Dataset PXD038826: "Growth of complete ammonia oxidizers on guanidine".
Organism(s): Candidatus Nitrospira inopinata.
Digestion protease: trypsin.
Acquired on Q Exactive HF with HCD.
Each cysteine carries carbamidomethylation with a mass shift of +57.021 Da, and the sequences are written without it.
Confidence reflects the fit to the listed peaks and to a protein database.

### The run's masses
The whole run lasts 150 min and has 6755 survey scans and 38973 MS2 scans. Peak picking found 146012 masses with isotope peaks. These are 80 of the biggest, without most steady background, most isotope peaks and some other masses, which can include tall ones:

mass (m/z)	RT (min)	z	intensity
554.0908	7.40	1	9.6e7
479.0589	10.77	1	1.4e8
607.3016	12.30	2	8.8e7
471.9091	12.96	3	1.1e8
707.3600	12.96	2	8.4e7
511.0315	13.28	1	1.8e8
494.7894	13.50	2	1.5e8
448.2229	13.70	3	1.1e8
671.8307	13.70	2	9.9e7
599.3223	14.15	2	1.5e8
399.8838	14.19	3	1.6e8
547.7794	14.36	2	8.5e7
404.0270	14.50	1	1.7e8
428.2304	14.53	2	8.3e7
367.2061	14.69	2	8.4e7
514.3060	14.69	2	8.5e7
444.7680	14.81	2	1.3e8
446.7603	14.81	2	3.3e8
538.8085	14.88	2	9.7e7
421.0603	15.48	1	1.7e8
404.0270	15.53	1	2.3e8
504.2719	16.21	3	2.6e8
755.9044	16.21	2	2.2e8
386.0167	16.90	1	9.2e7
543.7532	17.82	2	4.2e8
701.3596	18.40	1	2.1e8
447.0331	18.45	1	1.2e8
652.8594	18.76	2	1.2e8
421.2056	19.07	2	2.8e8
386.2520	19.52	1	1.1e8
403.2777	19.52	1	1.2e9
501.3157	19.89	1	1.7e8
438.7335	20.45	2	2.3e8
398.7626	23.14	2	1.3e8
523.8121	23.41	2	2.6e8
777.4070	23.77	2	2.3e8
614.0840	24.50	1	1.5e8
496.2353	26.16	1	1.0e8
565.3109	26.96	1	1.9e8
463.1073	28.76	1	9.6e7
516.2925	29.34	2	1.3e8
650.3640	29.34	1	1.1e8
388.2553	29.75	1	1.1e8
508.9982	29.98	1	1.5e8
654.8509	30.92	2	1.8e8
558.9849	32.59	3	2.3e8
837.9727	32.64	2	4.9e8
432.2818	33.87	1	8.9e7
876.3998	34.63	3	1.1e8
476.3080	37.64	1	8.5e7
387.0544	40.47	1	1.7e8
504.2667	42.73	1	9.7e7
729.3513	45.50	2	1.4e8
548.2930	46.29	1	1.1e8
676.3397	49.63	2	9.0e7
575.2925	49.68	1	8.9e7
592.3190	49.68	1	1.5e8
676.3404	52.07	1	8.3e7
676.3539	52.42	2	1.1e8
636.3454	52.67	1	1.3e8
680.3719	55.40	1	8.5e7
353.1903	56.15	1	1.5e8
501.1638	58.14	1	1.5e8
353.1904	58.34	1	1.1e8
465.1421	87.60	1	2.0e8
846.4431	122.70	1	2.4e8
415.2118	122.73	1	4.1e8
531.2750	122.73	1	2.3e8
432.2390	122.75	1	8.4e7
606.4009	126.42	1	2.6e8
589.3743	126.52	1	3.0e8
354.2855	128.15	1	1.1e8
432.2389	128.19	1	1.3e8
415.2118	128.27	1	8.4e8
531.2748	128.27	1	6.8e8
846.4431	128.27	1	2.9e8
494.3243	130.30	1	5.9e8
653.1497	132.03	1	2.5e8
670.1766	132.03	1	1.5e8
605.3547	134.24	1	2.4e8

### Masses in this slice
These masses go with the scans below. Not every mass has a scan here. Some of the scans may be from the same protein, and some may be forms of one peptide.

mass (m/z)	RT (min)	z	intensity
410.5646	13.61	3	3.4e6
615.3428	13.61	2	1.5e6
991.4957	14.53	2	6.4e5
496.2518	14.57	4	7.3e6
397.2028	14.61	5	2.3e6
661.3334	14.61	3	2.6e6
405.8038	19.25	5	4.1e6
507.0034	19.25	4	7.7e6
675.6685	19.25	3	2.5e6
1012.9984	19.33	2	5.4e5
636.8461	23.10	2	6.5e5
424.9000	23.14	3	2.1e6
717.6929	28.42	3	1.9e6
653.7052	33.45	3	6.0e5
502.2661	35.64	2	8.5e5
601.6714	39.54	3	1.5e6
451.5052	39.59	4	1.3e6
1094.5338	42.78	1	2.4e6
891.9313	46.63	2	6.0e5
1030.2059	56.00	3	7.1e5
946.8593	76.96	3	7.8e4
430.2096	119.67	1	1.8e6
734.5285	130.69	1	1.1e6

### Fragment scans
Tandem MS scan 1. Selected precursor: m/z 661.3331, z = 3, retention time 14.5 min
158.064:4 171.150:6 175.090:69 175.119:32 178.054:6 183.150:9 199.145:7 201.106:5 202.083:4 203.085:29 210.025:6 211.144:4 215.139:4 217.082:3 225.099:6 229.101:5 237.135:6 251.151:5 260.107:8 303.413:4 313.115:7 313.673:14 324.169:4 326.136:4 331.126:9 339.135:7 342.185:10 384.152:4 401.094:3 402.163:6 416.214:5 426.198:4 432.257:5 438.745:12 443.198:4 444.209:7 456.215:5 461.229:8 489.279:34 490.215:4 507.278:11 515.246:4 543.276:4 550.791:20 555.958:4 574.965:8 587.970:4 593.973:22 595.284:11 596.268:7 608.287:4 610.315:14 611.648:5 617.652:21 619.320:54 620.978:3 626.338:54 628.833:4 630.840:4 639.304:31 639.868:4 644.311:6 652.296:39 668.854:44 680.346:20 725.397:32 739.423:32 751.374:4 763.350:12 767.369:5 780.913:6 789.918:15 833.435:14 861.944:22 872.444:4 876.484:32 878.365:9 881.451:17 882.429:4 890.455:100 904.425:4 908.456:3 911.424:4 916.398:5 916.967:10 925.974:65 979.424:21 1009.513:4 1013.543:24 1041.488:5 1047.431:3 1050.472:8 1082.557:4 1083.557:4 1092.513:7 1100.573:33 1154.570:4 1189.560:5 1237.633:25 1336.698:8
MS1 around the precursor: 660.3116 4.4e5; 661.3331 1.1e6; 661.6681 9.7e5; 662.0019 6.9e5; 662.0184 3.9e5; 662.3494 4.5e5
Annotated peaks: 175.09 (a2), 175.12 (y1), 202.08 (int GGS), 203.09 (b2), 217.08 (int SE), 225.10 (int HS), 237.14 (int VH), 251.15 (int HL), 260.11 (b3), 313.67 (y6++), 324.17 (int VHS), 331.13 (int GGSE), 432.26 (y4), 438.75 (y8++), 461.23 (int VHSH), 489.28 (y5), 507.28 (y9++), 550.79 (y10++), 574.97 (y16+++), 593.97 (y17+++), 610.32 (y11-H2O++), 617.65 (y18+++), 619.32 (y11++), 626.34 (y6), 668.85 (y12++), 725.40 (y13++), 739.42 (y7), 780.91 (y14-H2O++), 789.92 (y14++), 833.44 (y15++), 861.94 (y16++), 876.48 (y8), 881.45 (y17-H2O++), 890.46 (y17++), 916.97 (y18-H2O++), 925.97 (y18++), 1013.54 (y9), 1082.56 (y10-H2O), 1083.56 (y10-H2O 13C), 1100.57 (y10), 1237.63 (y11), 1336.70 (y12)
Best hit: MAGGSEIVHSHHLHGGSIR, probability 0.99
Protein: Plastocyanin-like domain-containing protein (NITINOP_0728, A0A0S4KMV8, Candidatus Nitrospira)

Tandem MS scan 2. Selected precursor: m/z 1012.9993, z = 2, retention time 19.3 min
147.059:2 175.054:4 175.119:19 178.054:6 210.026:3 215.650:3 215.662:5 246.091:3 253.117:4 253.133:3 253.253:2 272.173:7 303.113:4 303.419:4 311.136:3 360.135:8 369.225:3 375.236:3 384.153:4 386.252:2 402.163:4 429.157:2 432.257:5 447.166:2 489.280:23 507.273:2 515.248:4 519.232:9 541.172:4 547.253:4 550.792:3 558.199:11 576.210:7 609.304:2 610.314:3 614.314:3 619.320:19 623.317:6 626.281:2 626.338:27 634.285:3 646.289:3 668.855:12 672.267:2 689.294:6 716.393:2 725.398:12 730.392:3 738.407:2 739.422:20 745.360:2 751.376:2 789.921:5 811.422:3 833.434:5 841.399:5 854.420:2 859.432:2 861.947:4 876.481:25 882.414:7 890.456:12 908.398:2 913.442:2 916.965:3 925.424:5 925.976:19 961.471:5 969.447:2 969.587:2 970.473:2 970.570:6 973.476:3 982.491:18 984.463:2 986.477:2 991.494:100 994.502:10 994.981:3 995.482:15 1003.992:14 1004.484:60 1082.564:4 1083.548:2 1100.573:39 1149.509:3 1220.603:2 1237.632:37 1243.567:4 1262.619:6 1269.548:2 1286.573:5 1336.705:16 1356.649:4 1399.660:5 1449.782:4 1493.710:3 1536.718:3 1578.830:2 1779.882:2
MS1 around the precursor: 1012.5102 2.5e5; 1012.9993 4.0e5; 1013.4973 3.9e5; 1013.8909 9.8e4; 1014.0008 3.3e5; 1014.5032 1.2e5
Relative to scan 1, the neutral mass is about 43.01 Da heavier. Recurring here: scan 1's y12, y12++, y13++, y14++, y15++, y16++, y17++ and y18++. Moved by the same mass: scan 1's b2 to 246.09, b3 to 303.11.
Annotated peaks: 147.06 (a1), 175.05 (b1), 175.12 (y1), 246.09 (b2), 303.11 (b3), 360.14 (b4), 375.24 (y3), 429.16 (b5-H2O), 432.26 (y4), 447.17 (b5), 489.28 (y5), 507.27 (y9++), 550.79 (y10++), 558.20 (b6-H2O), 576.21 (b6), 610.31 (y11-H2O++), 619.32 (y11++), 626.34 (y6), 668.86 (y12++), 689.29 (b7), 716.39 (y13-H2O++), 725.40 (y13++), 739.42 (y7), 789.92 (y14++), 833.43 (y15++), 861.95 (y16++), 876.48 (y8), 890.46 (y17++), 916.97 (y18-H2O++), 925.42 (b9), 925.98 (y18++), 1003.99 (precursor-H2O++), 1004.48 (precursor-NH3++), 1082.56 (y10-H2O), 1083.55 (y10-NH3), 1100.57 (y10), 1149.51 (b11), 1220.60 (y11-NH3), 1237.63 (y11), 1286.57 (b12), 1336.71 (y12), 1399.66 (b13), 1449.78 (y13), 1536.72 (b14), 1578.83 (y14)
Best hit: (carb)-MAGGSEIVHSHHLHGGSIR, probability 0.90
Protein: Plastocyanin-like domain-containing protein (NITINOP_0728, A0A0S4KMV8, Candidatus Nitrospira)

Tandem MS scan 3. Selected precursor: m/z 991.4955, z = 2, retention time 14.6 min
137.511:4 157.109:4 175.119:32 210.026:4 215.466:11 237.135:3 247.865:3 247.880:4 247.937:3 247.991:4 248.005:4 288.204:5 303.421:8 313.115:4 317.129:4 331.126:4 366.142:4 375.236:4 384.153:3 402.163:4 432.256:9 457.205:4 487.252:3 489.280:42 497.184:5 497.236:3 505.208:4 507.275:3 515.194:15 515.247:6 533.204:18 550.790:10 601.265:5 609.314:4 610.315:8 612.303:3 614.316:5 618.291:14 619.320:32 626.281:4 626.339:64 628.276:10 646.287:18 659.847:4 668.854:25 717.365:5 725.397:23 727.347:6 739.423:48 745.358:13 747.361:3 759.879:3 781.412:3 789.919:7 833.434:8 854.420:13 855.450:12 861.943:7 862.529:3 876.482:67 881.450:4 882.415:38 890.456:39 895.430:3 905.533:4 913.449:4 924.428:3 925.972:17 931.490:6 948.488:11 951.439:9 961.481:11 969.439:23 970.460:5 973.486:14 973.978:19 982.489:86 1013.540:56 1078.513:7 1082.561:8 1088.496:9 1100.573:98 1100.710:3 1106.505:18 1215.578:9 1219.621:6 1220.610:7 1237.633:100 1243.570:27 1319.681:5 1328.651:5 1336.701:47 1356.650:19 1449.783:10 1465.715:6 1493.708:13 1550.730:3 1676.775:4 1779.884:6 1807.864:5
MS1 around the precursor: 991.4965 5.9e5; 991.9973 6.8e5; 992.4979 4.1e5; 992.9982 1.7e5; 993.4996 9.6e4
Same neutral mass as scan 1, at another charge and at about the same time. Recurring here: that scan's y12, y12++, y13++, y14++, y15++, y16++, y17++ and y18++.
Annotated peaks: 157.11 (y1-H2O), 175.12 (y1), 237.14 (int VH), 288.20 (y2), 317.13 (b4), 331.13 (int GGSE), 375.24 (y3), 432.26 (y4), 489.28 (y5), 505.21 (a6), 507.28 (y9++), 515.19 (b6-H2O), 533.20 (b6), 550.79 (y10++), 609.31 (y6-NH3), 610.32 (y11-H2O++), 618.29 (a7), 619.32 (y11++), 626.34 (y6), 628.28 (b7-H2O), 646.29 (b7), 659.85 (y12-H2O++), 668.85 (y12++), 717.37 (a8), 725.40 (y13++), 727.35 (b8-H2O), 739.42 (y7), 745.36 (b8), 747.36 (b14++), 781.41 (y14-NH3++), 789.92 (y14++), 833.43 (y15++), 854.42 (a9), 861.94 (y16++), 876.48 (y8), 881.45 (y17-H2O++), 882.42 (b9), 890.46 (y17++), 895.43 (b18-H2O++), 925.97 (y18++), 951.44 (b10-H2O), 969.44 (b10), 982.49 (precursor-H2O++), 1013.54 (y9), 1078.51 (a11), 1082.56 (y10-H2O), 1088.50 (b11-H2O), 1100.57 (y10), 1106.51 (b11), 1215.58 (a12), 1219.62 (y11-H2O), 1220.61 (y11-NH3), 1237.63 (y11), 1243.57 (b12), 1319.68 (y12-NH3), 1328.65 (a13), 1336.70 (y12), 1356.65 (b13), 1449.78 (y13), 1465.72 (a14), 1493.71 (b14), 1550.73 (b15), 1676.78 (b17-H2O), 1779.88 (a18), 1807.86 (b18)
Best hit: MAGGSEIVHSHHLHGGSIR, probability 0.99
Protein: Plastocyanin-like domain-containing protein (NITINOP_0728, A0A0S4KMV8, Candidatus Nitrospira)

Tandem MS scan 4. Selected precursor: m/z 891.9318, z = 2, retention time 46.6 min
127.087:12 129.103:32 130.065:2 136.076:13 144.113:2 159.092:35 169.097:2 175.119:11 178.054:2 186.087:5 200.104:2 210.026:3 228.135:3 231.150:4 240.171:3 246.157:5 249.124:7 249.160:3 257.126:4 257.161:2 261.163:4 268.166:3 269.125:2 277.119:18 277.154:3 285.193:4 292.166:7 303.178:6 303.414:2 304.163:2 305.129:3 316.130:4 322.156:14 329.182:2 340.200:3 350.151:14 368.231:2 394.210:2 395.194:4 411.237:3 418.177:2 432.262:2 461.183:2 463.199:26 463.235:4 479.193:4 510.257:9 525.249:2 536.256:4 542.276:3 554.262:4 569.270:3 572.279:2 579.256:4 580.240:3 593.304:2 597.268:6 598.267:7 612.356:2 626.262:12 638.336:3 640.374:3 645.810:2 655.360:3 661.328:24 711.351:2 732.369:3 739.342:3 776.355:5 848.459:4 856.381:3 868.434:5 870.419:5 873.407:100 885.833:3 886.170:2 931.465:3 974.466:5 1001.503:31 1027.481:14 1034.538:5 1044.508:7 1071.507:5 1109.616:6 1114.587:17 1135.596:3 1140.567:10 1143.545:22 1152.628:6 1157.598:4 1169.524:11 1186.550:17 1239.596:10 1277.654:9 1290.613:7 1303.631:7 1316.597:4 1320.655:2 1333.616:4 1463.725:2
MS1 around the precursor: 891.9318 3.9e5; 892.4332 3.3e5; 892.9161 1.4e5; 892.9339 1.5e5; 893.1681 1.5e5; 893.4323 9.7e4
Annotated peaks: 136.08 (Imm-Y), 159.09 (Imm-W), 175.12 (y1), 246.16 (y2), 249.12 (a2), 249.16 (int YI-CO), 277.12 (b2), 277.15 (int YI), 285.19 (int IK(carb)), 303.18 (y3), 316.13 (int EW), 322.16 (int WY-CO), 350.15 (int WY), 461.18 (int EWY-H2O), 463.20 (b3), 463.24 (int WYI), 479.19 (int EWY), 598.27 (a4), 626.26 (b4), 661.33 (y6), 711.35 (a5), 739.34 (b5), 776.36 (y7), 856.38 (y8-NH3), 873.41 (y8), 1027.48 (y9-NH3), 1044.51 (y9), 1140.57 (y10-NH3), 1157.60 (y10), 1303.63 (y11-NH3), 1320.66 (y11), 1333.62 (b10-H2O)
Best hit: FEWYIK(carb)PDTQEGAR, probability 0.90
Protein: Plastocyanin-like domain-containing protein (NITINOP_0728, A0A0S4KMV8, Candidatus Nitrospira)

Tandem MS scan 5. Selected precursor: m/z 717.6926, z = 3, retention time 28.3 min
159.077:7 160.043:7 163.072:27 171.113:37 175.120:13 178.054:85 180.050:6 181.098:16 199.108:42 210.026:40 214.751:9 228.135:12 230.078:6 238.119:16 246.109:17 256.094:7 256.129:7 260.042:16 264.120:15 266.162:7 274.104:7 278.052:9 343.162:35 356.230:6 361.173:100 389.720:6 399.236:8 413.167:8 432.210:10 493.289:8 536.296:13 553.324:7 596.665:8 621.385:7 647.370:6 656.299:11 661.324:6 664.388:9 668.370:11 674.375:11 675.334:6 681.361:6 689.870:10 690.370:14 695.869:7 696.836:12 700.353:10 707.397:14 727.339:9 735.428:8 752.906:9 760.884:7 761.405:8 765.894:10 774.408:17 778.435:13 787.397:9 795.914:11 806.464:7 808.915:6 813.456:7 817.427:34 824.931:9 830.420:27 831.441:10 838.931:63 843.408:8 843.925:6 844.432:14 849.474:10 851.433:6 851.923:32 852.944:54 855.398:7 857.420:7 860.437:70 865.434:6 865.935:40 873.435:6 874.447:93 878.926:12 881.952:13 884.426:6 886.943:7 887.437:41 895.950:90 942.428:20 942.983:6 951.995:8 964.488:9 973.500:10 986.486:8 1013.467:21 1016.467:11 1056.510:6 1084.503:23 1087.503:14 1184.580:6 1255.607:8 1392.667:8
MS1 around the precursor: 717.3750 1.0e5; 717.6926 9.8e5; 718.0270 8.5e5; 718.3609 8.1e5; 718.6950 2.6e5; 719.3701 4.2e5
Annotated peaks: none made
Best hit: unidentified

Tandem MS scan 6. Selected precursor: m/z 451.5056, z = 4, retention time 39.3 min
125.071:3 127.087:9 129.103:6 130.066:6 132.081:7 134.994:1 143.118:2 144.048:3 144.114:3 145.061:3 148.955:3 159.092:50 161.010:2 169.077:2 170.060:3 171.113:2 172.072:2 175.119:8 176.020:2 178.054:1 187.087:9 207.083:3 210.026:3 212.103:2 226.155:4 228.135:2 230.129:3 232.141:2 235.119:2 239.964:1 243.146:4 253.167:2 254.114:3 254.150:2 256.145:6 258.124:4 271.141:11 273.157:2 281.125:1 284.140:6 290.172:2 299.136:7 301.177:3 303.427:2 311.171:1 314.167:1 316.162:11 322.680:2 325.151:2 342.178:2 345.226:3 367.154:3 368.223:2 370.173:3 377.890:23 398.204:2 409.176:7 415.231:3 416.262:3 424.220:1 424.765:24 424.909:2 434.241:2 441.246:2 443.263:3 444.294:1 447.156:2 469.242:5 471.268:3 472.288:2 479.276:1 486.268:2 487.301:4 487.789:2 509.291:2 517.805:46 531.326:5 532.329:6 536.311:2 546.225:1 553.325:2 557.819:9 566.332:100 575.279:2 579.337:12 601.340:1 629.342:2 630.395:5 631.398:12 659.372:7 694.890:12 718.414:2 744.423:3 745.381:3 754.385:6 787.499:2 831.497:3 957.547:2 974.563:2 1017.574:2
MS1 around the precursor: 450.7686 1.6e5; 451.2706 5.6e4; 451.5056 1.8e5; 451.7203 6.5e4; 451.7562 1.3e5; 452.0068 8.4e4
Annotated peaks: 143.12 (int VA-CO), 145.06 (b2), 159.09 (Imm-W), 171.11 (int VA), 175.12 (y1), 230.13 (int AW-CO), 232.14 (y2), 235.12 (int PH), 256.15 (int WP-CO), 258.12 (int AW), 284.14 (int WP), 290.17 (y5++), 299.14 (b3-NH3), 316.16 (b3), 345.23 (y3), 368.22 (y6++), 377.89 (y9+++), 398.20 (b4-NH3), 415.23 (b4), 424.77 (y7++), 441.25 (b11+++), 469.24 (b5-NH3), 486.27 (b5), 509.29 (y8-NH3++), 517.81 (y8++), 553.33 (int PWLR), 557.82 (y9-NH3++), 566.33 (y9++), 579.34 (y5), 659.37 (y10++), 694.89 (y11++), 718.41 (y6-NH3), 744.42 (y12++), 831.50 (y7-NH3), 1017.57 (y8-NH3)
Best hit: SGK(carb)VAWPWLRPHLGR, probability 0.55; alternatively (carb)-SGKVAWPWLRPHLGR, probability 0.35
The peaks do not settle the modification site.
Protein: Plastocyanin-like domain-containing protein (NITINOP_0728, A0A0S4KMV8, Candidatus Nitrospira)

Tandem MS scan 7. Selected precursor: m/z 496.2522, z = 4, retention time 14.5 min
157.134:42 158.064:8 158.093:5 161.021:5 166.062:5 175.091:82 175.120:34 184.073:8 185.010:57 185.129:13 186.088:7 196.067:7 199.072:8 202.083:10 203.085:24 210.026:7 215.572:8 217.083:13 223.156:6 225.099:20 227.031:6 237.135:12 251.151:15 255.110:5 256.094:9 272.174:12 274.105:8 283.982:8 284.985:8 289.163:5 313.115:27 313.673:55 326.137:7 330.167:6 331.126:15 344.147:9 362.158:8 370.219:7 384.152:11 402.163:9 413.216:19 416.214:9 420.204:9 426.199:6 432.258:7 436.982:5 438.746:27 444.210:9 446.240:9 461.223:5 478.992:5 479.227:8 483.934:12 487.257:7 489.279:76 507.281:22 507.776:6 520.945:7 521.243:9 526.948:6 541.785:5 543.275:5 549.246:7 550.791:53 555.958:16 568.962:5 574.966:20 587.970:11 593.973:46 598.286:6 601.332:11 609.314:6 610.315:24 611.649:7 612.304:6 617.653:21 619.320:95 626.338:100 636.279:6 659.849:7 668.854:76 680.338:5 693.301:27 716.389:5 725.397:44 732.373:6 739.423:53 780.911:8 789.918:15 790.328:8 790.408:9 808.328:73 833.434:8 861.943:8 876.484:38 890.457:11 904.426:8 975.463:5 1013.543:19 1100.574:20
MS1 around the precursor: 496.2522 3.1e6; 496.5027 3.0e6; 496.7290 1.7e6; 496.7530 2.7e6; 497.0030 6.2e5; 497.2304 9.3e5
Same neutral mass as scan 1, in a different charge state and at about the same time. The peaks in common include scan 1's y13++, y14++, y15++, y16++, y16+++, y17++, y17+++ and y18+++.
Annotated peaks: 158.09 (y1-NH3), 175.09 (a2), 175.12 (y1), 184.07 (int GGS-H2O), 186.09 (int AGG), 199.07 (int SE-H2O), 202.08 (int GGS), 203.09 (b2), 217.08 (int SE), 223.16 (int HL-CO), 225.10 (int HS), 237.14 (int VH), 251.15 (int HL), 256.09 (int GSE-H2O), 274.11 (int GSE), 313.67 (y6++), 330.17 (int SEI), 331.13 (int GGSE), 344.15 (int HSH-H2O), 362.16 (int HSH), 370.22 (y7++), 413.22 (y11+++), 432.26 (y4), 438.75 (y8++), 446.24 (y12+++), 483.93 (y13+++), 489.28 (y5), 526.95 (y14+++), 541.79 (y10-H2O++), 550.79 (y10++), 555.96 (y15+++), 574.97 (y16+++), 593.97 (y17+++), 609.31 (y6-NH3), 610.32 (y11-H2O++), 617.65 (y18+++), 619.32 (y11++), 626.34 (y6), 659.85 (y12-H2O++), 668.85 (y12++), 716.39 (y13-H2O++), 725.40 (y13++), 739.42 (y7), 780.91 (y14-H2O++), 789.92 (y14++), 833.43 (y15++), 861.94 (y16++), 876.48 (y8), 890.46 (y17++), 1013.54 (y9), 1100.57 (y10)
Best hit: MAGGSEIVHSHHLHGGSIR, probability 0.99
Protein: Plastocyanin-like domain-containing protein (NITINOP_0728, A0A0S4KMV8, Candidatus Nitrospira)

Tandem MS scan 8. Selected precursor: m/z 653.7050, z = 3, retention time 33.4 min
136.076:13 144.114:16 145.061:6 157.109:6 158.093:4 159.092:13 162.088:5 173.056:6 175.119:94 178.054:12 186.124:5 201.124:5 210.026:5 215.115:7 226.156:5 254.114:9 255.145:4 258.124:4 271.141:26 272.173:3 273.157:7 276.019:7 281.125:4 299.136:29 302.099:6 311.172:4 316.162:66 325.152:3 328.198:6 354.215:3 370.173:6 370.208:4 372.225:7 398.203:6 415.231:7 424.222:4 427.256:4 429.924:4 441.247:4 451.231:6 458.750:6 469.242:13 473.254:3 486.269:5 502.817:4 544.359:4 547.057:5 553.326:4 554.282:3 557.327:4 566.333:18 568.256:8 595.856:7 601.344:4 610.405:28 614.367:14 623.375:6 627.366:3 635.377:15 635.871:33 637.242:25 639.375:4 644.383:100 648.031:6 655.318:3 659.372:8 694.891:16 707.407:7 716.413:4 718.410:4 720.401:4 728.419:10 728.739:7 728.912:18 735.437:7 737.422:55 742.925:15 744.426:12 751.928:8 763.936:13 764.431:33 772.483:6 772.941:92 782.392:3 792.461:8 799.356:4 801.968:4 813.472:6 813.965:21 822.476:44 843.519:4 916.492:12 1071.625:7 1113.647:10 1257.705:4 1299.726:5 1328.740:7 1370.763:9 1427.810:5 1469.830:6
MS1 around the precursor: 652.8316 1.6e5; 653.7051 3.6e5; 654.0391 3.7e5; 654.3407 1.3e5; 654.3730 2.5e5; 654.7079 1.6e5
Annotated peaks: 145.06 (b2), 157.11 (y1-H2O), 158.09 (y1-NH3), 159.09 (Imm-W), 175.12 (y1), 258.12 (int AW), 299.14 (b3-NH3), 316.16 (b3), 328.20 (int GK(carb)V), 398.20 (b4-NH3), 415.23 (b4), 469.24 (b5-NH3), 486.27 (b5), 502.82 (y8++), 553.33 (int PWLR), 595.86 (y9++), 635.87 (y10-NH3++), 644.38 (y10++), 648.03 (precursor-NH3+++), 655.32 (b6-NH3), 718.41 (y6-NH3), 728.91 (y11-NH3++), 735.44 (y6), 737.42 (y11++), 764.43 (y12-NH3++), 772.94 (y12++), 813.97 (y13-NH3++), 822.48 (y13++)
Best hit: SGK(carb)VAWPWLRPHLGRR, probability 0.80; alternatively (carb)-SGKVAWPWLRPHLGRR, probability 0.10
The peaks do not settle the modification site.
Protein: Plastocyanin-like domain-containing protein (NITINOP_0728, A0A0S4KMV8, Candidatus Nitrospira)

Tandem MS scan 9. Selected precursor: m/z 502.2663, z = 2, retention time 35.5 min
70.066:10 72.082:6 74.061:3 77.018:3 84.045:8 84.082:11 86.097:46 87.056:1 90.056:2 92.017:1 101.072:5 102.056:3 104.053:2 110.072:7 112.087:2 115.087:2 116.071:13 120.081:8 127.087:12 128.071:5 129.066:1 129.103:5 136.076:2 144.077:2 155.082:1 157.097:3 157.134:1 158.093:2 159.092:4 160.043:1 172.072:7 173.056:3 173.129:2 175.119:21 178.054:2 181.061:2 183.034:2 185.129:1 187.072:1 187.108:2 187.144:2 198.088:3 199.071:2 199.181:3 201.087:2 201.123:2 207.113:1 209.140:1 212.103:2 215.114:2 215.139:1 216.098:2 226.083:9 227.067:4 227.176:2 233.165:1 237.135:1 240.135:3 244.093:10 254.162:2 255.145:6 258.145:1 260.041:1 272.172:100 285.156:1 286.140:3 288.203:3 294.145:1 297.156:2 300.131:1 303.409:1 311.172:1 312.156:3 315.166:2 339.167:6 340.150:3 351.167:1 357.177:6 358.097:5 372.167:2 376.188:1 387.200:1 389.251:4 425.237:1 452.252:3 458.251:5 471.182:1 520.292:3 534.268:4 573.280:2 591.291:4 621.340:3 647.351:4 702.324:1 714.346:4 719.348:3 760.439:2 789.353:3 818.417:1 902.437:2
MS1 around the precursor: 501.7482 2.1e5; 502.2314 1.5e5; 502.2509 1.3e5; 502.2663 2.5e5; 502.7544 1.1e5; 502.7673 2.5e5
Annotated peaks: 70.07 (Imm-P), 84.05 (Imm-Q-NH3), 86.10 (Imm-L/I), 101.07 (a1), 112.09 (Imm-R-NH3), 120.08 (Imm-F), 158.09 (y1-NH3), 175.12 (y1), 199.18 (int IL-CO), 216.10 (a2), 226.08 (b2-H2O), 227.07 (b2-NH3), 227.18 (int IL), 244.09 (b2), 254.16 (y2-H2O), 255.15 (y2-NH3), 272.17 (y2), 339.17 (b3-H2O), 340.15 (b3-NH3), 357.18 (b3), 376.19 (int LFD), 387.20 (y3), 452.25 (b4-H2O), 534.27 (y4), 647.35 (y5), 714.35 (b6-H2O), 760.44 (y6)
Best hit: QDILFDPR, probability 0.99
Protein: Plastocyanin-like domain-containing protein (NITINOP_0728, A0A0S4KMV8, Candidatus Nitrospira)

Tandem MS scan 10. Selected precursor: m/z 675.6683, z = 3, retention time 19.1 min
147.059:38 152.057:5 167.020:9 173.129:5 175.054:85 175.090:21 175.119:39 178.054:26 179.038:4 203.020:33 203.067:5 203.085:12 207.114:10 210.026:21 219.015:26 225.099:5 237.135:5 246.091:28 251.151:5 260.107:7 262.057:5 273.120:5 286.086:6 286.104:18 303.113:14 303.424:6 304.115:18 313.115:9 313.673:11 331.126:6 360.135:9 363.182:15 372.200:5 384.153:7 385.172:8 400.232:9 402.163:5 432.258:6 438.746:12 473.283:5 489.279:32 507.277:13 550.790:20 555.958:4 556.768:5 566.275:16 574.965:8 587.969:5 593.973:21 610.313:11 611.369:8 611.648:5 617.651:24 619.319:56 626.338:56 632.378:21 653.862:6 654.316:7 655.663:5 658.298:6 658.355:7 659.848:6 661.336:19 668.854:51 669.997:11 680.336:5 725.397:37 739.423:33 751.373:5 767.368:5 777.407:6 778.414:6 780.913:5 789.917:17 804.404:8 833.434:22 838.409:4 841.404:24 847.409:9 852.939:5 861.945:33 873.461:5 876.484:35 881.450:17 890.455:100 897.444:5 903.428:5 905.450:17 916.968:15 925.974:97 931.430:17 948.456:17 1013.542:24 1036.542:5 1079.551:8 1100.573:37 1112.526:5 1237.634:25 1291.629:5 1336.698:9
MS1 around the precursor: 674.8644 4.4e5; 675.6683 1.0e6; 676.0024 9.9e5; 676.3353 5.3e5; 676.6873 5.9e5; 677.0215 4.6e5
The same neutral mass as scan 2, in a different charge state and at about the same time. Shared peaks include that scan's y12, y12++, y13++, y14++, y15++, y16++, y17++ and y18++.
Annotated peaks: 147.06 (a1), 175.05 (b1), 175.12 (y1), 225.10 (int HS), 237.14 (int VH), 246.09 (b2), 251.15 (int HL), 273.12 (int AGGS), 303.11 (b3), 313.67 (y6++), 331.13 (int GGSE), 360.14 (b4), 432.26 (y4), 438.75 (y8++), 489.28 (y5), 507.28 (y9++), 550.79 (y10++), 574.97 (y16+++), 593.97 (y17+++), 610.31 (y11-H2O++), 617.65 (y18+++), 619.32 (y11++), 626.34 (y6), 659.85 (y12-H2O++), 668.85 (y12++), 670.00 (precursor-NH3+++), 725.40 (y13++), 739.42 (y7), 780.91 (y14-H2O++), 789.92 (y14++), 833.43 (y15++), 852.94 (y16-H2O++), 861.95 (y16++), 876.48 (y8), 881.45 (y17-H2O++), 890.46 (y17++), 916.97 (y18-H2O++), 925.97 (y18++), 1013.54 (y9), 1100.57 (y10), 1237.63 (y11), 1336.70 (y12)
Best hit: (carb)-MAGGSEIVHSHHLHGGSIR, probability 0.90
Protein: Plastocyanin-like domain-containing protein (NITINOP_0728, A0A0S4KMV8, Candidatus Nitrospira)

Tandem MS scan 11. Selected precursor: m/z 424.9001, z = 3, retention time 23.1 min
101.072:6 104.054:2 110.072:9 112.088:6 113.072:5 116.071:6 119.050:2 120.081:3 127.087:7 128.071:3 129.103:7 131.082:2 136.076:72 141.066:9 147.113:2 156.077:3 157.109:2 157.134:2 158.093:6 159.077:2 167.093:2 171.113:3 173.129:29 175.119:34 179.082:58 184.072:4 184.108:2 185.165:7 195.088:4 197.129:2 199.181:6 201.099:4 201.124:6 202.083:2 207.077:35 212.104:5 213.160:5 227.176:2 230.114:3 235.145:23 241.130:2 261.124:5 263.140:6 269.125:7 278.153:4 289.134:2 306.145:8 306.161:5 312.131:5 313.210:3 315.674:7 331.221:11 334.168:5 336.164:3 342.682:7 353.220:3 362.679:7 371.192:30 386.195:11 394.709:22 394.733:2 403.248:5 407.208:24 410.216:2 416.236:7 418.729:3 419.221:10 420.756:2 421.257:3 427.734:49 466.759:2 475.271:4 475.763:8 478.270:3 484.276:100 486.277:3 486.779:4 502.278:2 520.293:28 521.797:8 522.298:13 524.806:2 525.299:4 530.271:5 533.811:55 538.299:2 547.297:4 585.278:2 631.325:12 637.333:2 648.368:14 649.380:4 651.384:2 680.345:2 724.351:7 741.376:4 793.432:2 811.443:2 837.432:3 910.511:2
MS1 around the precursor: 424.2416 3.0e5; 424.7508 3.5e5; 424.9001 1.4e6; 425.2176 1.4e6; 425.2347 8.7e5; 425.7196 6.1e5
Annotated peaks: 110.07 (Imm-H), 112.09 (Imm-R-NH3), 136.08 (Imm-Y), 157.11 (y1-H2O), 158.09 (y1-NH3), 167.09 (int GH-CO), 171.11 (int LG), 175.12 (y1), 179.08 (a1), 185.17 (int VI-CO), 195.09 (int GH), 199.18 (int IL-CO), 207.08 (b1), 213.16 (int VI), 227.18 (int IL), 278.15 (a2), 306.15 (b2), 313.21 (y2-H2O), 331.22 (y2), 334.17 (y5-NH3++), 342.68 (y5++), 362.68 (y6-NH3++), 371.19 (y6++), 418.73 (y7-H2O++), 421.26 (int ILGH), 427.73 (y7++), 475.27 (y8-H2O++), 475.76 (y8-NH3++), 484.28 (y8++), 524.81 (y9-H2O++), 525.30 (y9-NH3++), 530.27 (y4-NH3), 533.81 (y9++), 547.30 (y4), 724.35 (y6-NH3), 741.38 (y6), 837.43 (y7-NH3)
Best hit: (carb)-YVILGHSERR, probability 0.90
Protein: Triosephosphate isomerase (tpiA, A0A0S4KUP0, Candidatus Nitrospira)

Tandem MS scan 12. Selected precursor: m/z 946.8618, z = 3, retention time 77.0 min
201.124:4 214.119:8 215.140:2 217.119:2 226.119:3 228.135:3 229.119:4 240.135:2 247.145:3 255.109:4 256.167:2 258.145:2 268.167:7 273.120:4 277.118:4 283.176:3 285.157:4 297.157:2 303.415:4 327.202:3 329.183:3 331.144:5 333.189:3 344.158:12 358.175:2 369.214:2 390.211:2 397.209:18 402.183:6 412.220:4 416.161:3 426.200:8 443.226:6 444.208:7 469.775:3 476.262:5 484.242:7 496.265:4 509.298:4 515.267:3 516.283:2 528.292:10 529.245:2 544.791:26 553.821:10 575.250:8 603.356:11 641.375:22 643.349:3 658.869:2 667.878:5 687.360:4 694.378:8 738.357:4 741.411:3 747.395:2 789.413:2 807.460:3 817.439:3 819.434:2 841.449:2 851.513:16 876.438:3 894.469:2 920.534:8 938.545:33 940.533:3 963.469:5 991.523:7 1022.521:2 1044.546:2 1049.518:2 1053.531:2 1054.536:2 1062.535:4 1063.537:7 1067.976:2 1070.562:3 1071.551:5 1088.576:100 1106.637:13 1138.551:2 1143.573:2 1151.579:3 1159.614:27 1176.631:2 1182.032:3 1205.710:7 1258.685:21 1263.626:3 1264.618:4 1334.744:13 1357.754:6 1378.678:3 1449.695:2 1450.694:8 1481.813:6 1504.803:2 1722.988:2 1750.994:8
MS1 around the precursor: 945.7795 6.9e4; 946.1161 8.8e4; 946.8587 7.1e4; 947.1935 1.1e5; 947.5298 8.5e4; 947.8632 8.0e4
Annotated peaks: 201.12 (int LS), 214.12 (b2), 229.12 (int VE), 240.14 (int VAS-H2O), 247.15 (int FV), 258.15 (int VAS), 268.17 (int PAV), 277.12 (int EF), 285.16 (b3), 333.19 (y3), 369.21 (int LSPA), 397.21 (int PAVE), 469.78 (b9++), 496.27 (y9++), 509.30 (b10-H2O++), 528.29 (b5), 544.79 (y10++), 553.82 (b11++), 603.36 (b12++), 641.38 (b6), 643.35 (int PAVEFV), 658.87 (b13-H2O++), 667.88 (b13++), 741.41 (b14++), 747.40 (y7), 817.44 (y15++), 851.51 (b8), 894.47 (y8), 920.53 (b9-H2O), 938.55 (b9), 991.52 (y9), 1070.56 (y10-H2O), 1071.55 (y10-NH3), 1088.58 (y10), 1106.64 (b11), 1159.61 (y11), 1205.71 (b12), 1258.69 (y12), 1334.74 (b13), 1357.75 (y13), 1481.81 (b14), 1722.99 (a17), 1750.99 (b17)
Best hit: (carb)-AVASRLPLSPAVEFVVAPPFTALESAR, probability 0.80
Protein: Triosephosphate isomerase (tpiA, A0A0S4KUP0, Candidatus Nitrospira), if the peptide is right

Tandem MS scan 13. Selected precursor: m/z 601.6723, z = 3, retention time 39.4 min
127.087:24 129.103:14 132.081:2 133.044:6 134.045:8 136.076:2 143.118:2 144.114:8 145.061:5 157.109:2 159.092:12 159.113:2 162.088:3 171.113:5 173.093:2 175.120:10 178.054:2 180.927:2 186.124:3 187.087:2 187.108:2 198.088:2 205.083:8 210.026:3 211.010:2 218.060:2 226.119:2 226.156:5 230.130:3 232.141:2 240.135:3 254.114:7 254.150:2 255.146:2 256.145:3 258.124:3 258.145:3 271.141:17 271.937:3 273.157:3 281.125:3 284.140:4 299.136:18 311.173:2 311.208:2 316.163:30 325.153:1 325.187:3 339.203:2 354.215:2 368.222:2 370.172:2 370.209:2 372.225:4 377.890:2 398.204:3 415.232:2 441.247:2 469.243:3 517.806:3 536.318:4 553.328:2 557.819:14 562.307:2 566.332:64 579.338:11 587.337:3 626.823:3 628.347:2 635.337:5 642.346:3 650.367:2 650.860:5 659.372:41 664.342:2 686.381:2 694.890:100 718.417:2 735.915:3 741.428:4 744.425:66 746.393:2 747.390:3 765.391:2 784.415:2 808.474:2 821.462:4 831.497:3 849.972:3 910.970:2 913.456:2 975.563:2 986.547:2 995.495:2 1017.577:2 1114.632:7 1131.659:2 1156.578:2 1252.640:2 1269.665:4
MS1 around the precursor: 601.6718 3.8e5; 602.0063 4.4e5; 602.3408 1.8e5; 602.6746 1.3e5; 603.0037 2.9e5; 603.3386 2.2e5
Annotated peaks: 143.12 (int VA-CO), 145.06 (b2), 157.11 (y1-H2O), 159.09 (Imm-W), 171.11 (int VA), 175.12 (y1), 230.13 (int AW-CO), 232.14 (y2), 256.15 (int WP-CO), 258.12 (int AW), 284.14 (int WP), 299.14 (b3-NH3), 316.16 (b3), 368.22 (y6++), 398.20 (b4-NH3), 415.23 (b4), 469.24 (b5-NH3), 517.81 (y8++), 553.33 (int PWLR), 557.82 (y9-NH3++), 562.31 (y5-NH3), 566.33 (y9++), 579.34 (y5), 650.86 (y10-NH3++), 659.37 (y10++), 686.38 (y11-NH3++), 694.89 (y11++), 718.42 (y6-NH3), 735.92 (y12-NH3++), 744.43 (y12++), 821.46 (y13-NH3++), 831.50 (y7-NH3), 849.97 (y14-NH3++), 1017.58 (y8-NH3), 1114.63 (y9-NH3), 1131.66 (y9)
Best hit: SGK(carb)VAWPWLRPHLGR, probability 0.80; alternatively (carb)-SGKVAWPWLRPHLGR, probability 0.10
The peaks do not settle the modification site.
Protein: Plastocyanin-like domain-containing protein (NITINOP_0728, A0A0S4KMV8, Candidatus Nitrospira)

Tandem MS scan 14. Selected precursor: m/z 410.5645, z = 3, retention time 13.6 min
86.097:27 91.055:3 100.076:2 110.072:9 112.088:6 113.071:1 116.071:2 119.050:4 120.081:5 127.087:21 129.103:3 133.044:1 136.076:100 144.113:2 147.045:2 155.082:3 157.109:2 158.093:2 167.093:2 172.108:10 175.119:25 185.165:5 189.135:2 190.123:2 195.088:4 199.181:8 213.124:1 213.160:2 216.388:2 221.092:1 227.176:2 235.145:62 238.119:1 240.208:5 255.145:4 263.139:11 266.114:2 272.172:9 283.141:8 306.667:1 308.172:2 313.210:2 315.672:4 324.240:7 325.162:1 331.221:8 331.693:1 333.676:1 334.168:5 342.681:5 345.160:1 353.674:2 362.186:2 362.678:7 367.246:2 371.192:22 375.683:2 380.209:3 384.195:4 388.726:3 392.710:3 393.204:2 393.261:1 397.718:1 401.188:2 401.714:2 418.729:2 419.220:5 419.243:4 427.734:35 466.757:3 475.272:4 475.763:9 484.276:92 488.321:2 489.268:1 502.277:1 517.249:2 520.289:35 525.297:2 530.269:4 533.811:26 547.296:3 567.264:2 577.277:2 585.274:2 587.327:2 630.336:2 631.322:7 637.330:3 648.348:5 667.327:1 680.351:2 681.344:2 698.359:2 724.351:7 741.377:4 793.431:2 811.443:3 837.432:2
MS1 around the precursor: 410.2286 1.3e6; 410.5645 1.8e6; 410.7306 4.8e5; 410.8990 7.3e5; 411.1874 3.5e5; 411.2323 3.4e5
Compared with scan 11, the neutral mass is about 43.01 Da lighter. Shared peaks include scan 11's y2, y4, y5++, y6, y6++, y7++, y8++ and y9++. Shifted by that mass: that scan's b2 to 263.14.
Annotated peaks: 86.10 (Imm-L/I), 110.07 (Imm-H), 112.09 (Imm-R-NH3), 136.08 (Imm-Y), 157.11 (y1-H2O), 158.09 (y1-NH3), 167.09 (int GH-CO), 175.12 (y1), 185.17 (int VI-CO), 195.09 (int GH), 199.18 (int IL-CO), 213.16 (int VI), 227.18 (int IL), 235.15 (a2), 263.14 (b2), 308.17 (int LGH), 313.21 (y2-H2O), 331.22 (y2), 333.68 (y5-H2O++), 334.17 (y5-NH3++), 342.68 (y5++), 362.19 (y6-H2O++), 362.68 (y6-NH3++), 371.19 (y6++), 418.73 (y7-H2O++), 419.22 (y7-NH3++), 427.73 (y7++), 475.27 (y8-H2O++), 475.76 (y8-NH3++), 484.28 (y8++), 525.30 (y9-NH3++), 530.27 (y4-NH3), 533.81 (y9++), 547.30 (y4), 667.33 (y5-NH3), 724.35 (y6-NH3), 741.38 (y6), 837.43 (y7-NH3)
Best hit: YVILGHSERR, probability 0.99
Protein: Triosephosphate isomerase (tpiA, A0A0S4KUP0, Candidatus Nitrospira)

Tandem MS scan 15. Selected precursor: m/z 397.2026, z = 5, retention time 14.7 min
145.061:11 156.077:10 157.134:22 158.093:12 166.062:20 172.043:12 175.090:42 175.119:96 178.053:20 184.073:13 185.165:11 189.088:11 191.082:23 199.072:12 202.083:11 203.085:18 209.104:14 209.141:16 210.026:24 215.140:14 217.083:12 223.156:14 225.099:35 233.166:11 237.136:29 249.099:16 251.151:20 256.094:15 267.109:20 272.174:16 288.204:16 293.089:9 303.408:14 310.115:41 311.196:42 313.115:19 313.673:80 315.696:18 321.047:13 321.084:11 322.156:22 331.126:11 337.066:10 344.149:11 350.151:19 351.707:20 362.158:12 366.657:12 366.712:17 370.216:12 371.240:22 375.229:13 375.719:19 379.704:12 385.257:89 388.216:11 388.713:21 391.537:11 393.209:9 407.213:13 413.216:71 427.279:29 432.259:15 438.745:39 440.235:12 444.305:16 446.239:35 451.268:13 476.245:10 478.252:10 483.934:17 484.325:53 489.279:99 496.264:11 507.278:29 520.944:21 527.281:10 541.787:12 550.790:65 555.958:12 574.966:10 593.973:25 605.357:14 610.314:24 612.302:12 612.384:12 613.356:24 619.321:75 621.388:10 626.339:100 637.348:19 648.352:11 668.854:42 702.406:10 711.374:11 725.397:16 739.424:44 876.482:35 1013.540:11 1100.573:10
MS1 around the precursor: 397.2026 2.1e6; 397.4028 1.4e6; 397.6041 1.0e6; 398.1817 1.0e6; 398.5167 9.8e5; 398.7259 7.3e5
The same neutral mass as scan 3, at another charge and at about the same time. Shared peaks include scan 3's y8, y9, y9++, y10, y10++, y11++, y12++ and y13++.
Annotated peaks: 145.06 (int GS), 158.09 (y1-NH3), 175.09 (a2), 175.12 (y1), 184.07 (int GGS-H2O), 189.09 (int SE-CO), 199.07 (int SE-H2O), 202.08 (int GGS), 203.09 (b2), 209.14 (int VH-CO), 217.08 (int SE), 223.16 (int HL-CO), 225.10 (int HS), 237.14 (int VH), 251.15 (int HL), 288.20 (y2), 313.67 (y6++), 331.13 (int GGSE), 344.15 (int HSH-H2O), 362.16 (int HSH), 370.22 (y7++), 413.22 (y11+++), 432.26 (y4), 438.75 (y8++), 446.24 (y12+++), 483.93 (y13+++), 489.28 (y5), 507.28 (y9++), 541.79 (y10-H2O++), 550.79 (y10++), 555.96 (y15+++), 574.97 (y16+++), 593.97 (y17+++), 610.31 (y11-H2O++), 619.32 (y11++), 626.34 (y6), 668.85 (y12++), 725.40 (y13++), 739.42 (y7), 876.48 (y8), 1013.54 (y9), 1100.57 (y10)
Best hit: MAGGSEIVHSHHLHGGSIR, probability 0.99
Protein: Plastocyanin-like domain-containing protein (NITINOP_0728, A0A0S4KMV8, Candidatus Nitrospira)

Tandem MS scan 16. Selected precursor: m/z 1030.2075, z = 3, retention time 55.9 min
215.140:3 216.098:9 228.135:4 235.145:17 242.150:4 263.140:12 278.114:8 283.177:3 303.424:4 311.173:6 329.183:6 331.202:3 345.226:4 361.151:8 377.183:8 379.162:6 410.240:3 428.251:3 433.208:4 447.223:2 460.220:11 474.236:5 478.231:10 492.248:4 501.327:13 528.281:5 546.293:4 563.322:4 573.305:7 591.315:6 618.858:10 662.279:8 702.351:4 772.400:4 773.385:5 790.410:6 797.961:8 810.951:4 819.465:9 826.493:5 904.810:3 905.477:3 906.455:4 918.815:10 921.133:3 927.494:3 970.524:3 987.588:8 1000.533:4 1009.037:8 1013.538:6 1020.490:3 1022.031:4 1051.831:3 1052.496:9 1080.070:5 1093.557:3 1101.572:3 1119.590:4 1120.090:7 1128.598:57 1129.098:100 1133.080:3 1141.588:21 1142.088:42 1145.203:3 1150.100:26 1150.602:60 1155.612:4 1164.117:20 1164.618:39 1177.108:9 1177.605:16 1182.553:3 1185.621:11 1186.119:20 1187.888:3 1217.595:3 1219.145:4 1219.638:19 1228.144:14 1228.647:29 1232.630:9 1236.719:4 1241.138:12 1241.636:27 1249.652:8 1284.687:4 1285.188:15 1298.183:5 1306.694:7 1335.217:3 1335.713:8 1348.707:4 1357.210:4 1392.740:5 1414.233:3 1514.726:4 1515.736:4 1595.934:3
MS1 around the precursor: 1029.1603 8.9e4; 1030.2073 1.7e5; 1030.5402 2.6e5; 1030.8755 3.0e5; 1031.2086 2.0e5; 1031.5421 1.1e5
Annotated peaks: 235.15 (a2), 263.14 (b2), 311.17 (int NTL-H2O), 329.18 (int NTL), 345.23 (y3), 361.15 (int YNT-H2O), 377.18 (b3), 379.16 (int YNT), 410.24 (int LQAP), 460.22 (b4-H2O), 478.23 (b4), 492.25 (int YNTL), 501.33 (y4), 563.32 (a5), 573.31 (b5-H2O), 591.32 (b5), 618.86 (y11++), 662.28 (int PGYQTD), 702.35 (b6-NH3), 772.40 (b7-H2O), 773.39 (b7-NH3), 790.41 (b7), 810.95 (y14-NH3++), 819.47 (y14++), 826.49 (y7), 904.81 (y24+++), 927.49 (y16++), 1101.57 (y19++), 1141.59 (y20-NH3++), 1142.09 (y20-NH3++ 13C), 1150.10 (y20++), 1150.60 (y20++ 13C), 1177.11 (y21-NH3++), 1177.61 (y21-NH3++ 13C), 1185.62 (y21++), 1186.12 (y21++ 13C), 1217.60 (b11-H2O), 1236.72 (y11), 1241.14 (y22-NH3++), 1241.64 (y22-NH3++ 13C), 1249.65 (y22++)
Best hit: VYNTLQAPGYQTDVMK(carb)PLAELPDRIGR, probability 0.40
Protein: Plastocyanin-like domain-containing protein (NITINOP_0728, A0A0S4KMV8, Candidatus Nitrospira), if the peptide is right

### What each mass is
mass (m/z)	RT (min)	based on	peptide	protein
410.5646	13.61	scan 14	YVILGHSERR	tpiA
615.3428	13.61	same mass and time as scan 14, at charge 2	YVILGHSERR	tpiA
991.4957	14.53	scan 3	MAGGSEIVHSHHLHGGSIR	Plastocyanin-like domain-containing protein (A0A0S4KMV8)
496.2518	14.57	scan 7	MAGGSEIVHSHHLHGGSIR	Plastocyanin-like domain-containing protein (A0A0S4KMV8)
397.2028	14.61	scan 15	MAGGSEIVHSHHLHGGSIR	Plastocyanin-like domain-containing protein (A0A0S4KMV8)
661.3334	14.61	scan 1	MAGGSEIVHSHHLHGGSIR	Plastocyanin-like domain-containing protein (A0A0S4KMV8)
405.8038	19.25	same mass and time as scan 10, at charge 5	(carb)-MAGGSEIVHSHHLHGGSIR	Plastocyanin-like domain-containing protein (A0A0S4KMV8)
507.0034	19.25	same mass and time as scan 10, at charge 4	(carb)-MAGGSEIVHSHHLHGGSIR	Plastocyanin-like domain-containing protein (A0A0S4KMV8)
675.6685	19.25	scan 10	(carb)-MAGGSEIVHSHHLHGGSIR	Plastocyanin-like domain-containing protein (A0A0S4KMV8)
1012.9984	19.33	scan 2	(carb)-MAGGSEIVHSHHLHGGSIR	Plastocyanin-like domain-containing protein (A0A0S4KMV8)
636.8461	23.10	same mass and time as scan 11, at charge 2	(carb)-YVILGHSERR	tpiA
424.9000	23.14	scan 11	(carb)-YVILGHSERR	tpiA
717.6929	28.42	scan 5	unlabelled	-
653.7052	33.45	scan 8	SGK(carb)VAWPWLRPHLGRR (site uncertain)	Plastocyanin-like domain-containing protein (A0A0S4KMV8)
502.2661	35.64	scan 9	QDILFDPR	Plastocyanin-like domain-containing protein (A0A0S4KMV8)
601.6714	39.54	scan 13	SGK(carb)VAWPWLRPHLGR (site uncertain)	Plastocyanin-like domain-containing protein (A0A0S4KMV8)
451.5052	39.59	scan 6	SGK(carb)VAWPWLRPHLGR (site uncertain)	Plastocyanin-like domain-containing protein (A0A0S4KMV8)
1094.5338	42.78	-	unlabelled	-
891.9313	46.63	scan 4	FEWYIK(carb)PDTQEGAR	Plastocyanin-like domain-containing protein (A0A0S4KMV8)
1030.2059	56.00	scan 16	VYNTLQAPGYQTDVMK(carb)PLAELPDRIGR (only a guess)	Plastocyanin-like domain-containing protein (A0A0S4KMV8), if the peptide is right
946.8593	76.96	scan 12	(carb)-AVASRLPLSPAVEFVVAPPFTALESAR (uncertain)	tpiA, if the peptide is right
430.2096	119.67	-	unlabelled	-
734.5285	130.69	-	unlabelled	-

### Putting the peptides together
- Scans 1, 2, 3, 4, 6, 7, 8, 9, 10, 13 and 15: 5 peptides of Plastocyanin-like domain-containing protein (NITINOP_0728, A0A0S4KMV8, Candidatus Nitrospira). These scans cover residues 250-263, 410-428 and 639-662 of its 1587 residues. Scan 16 may belong here too.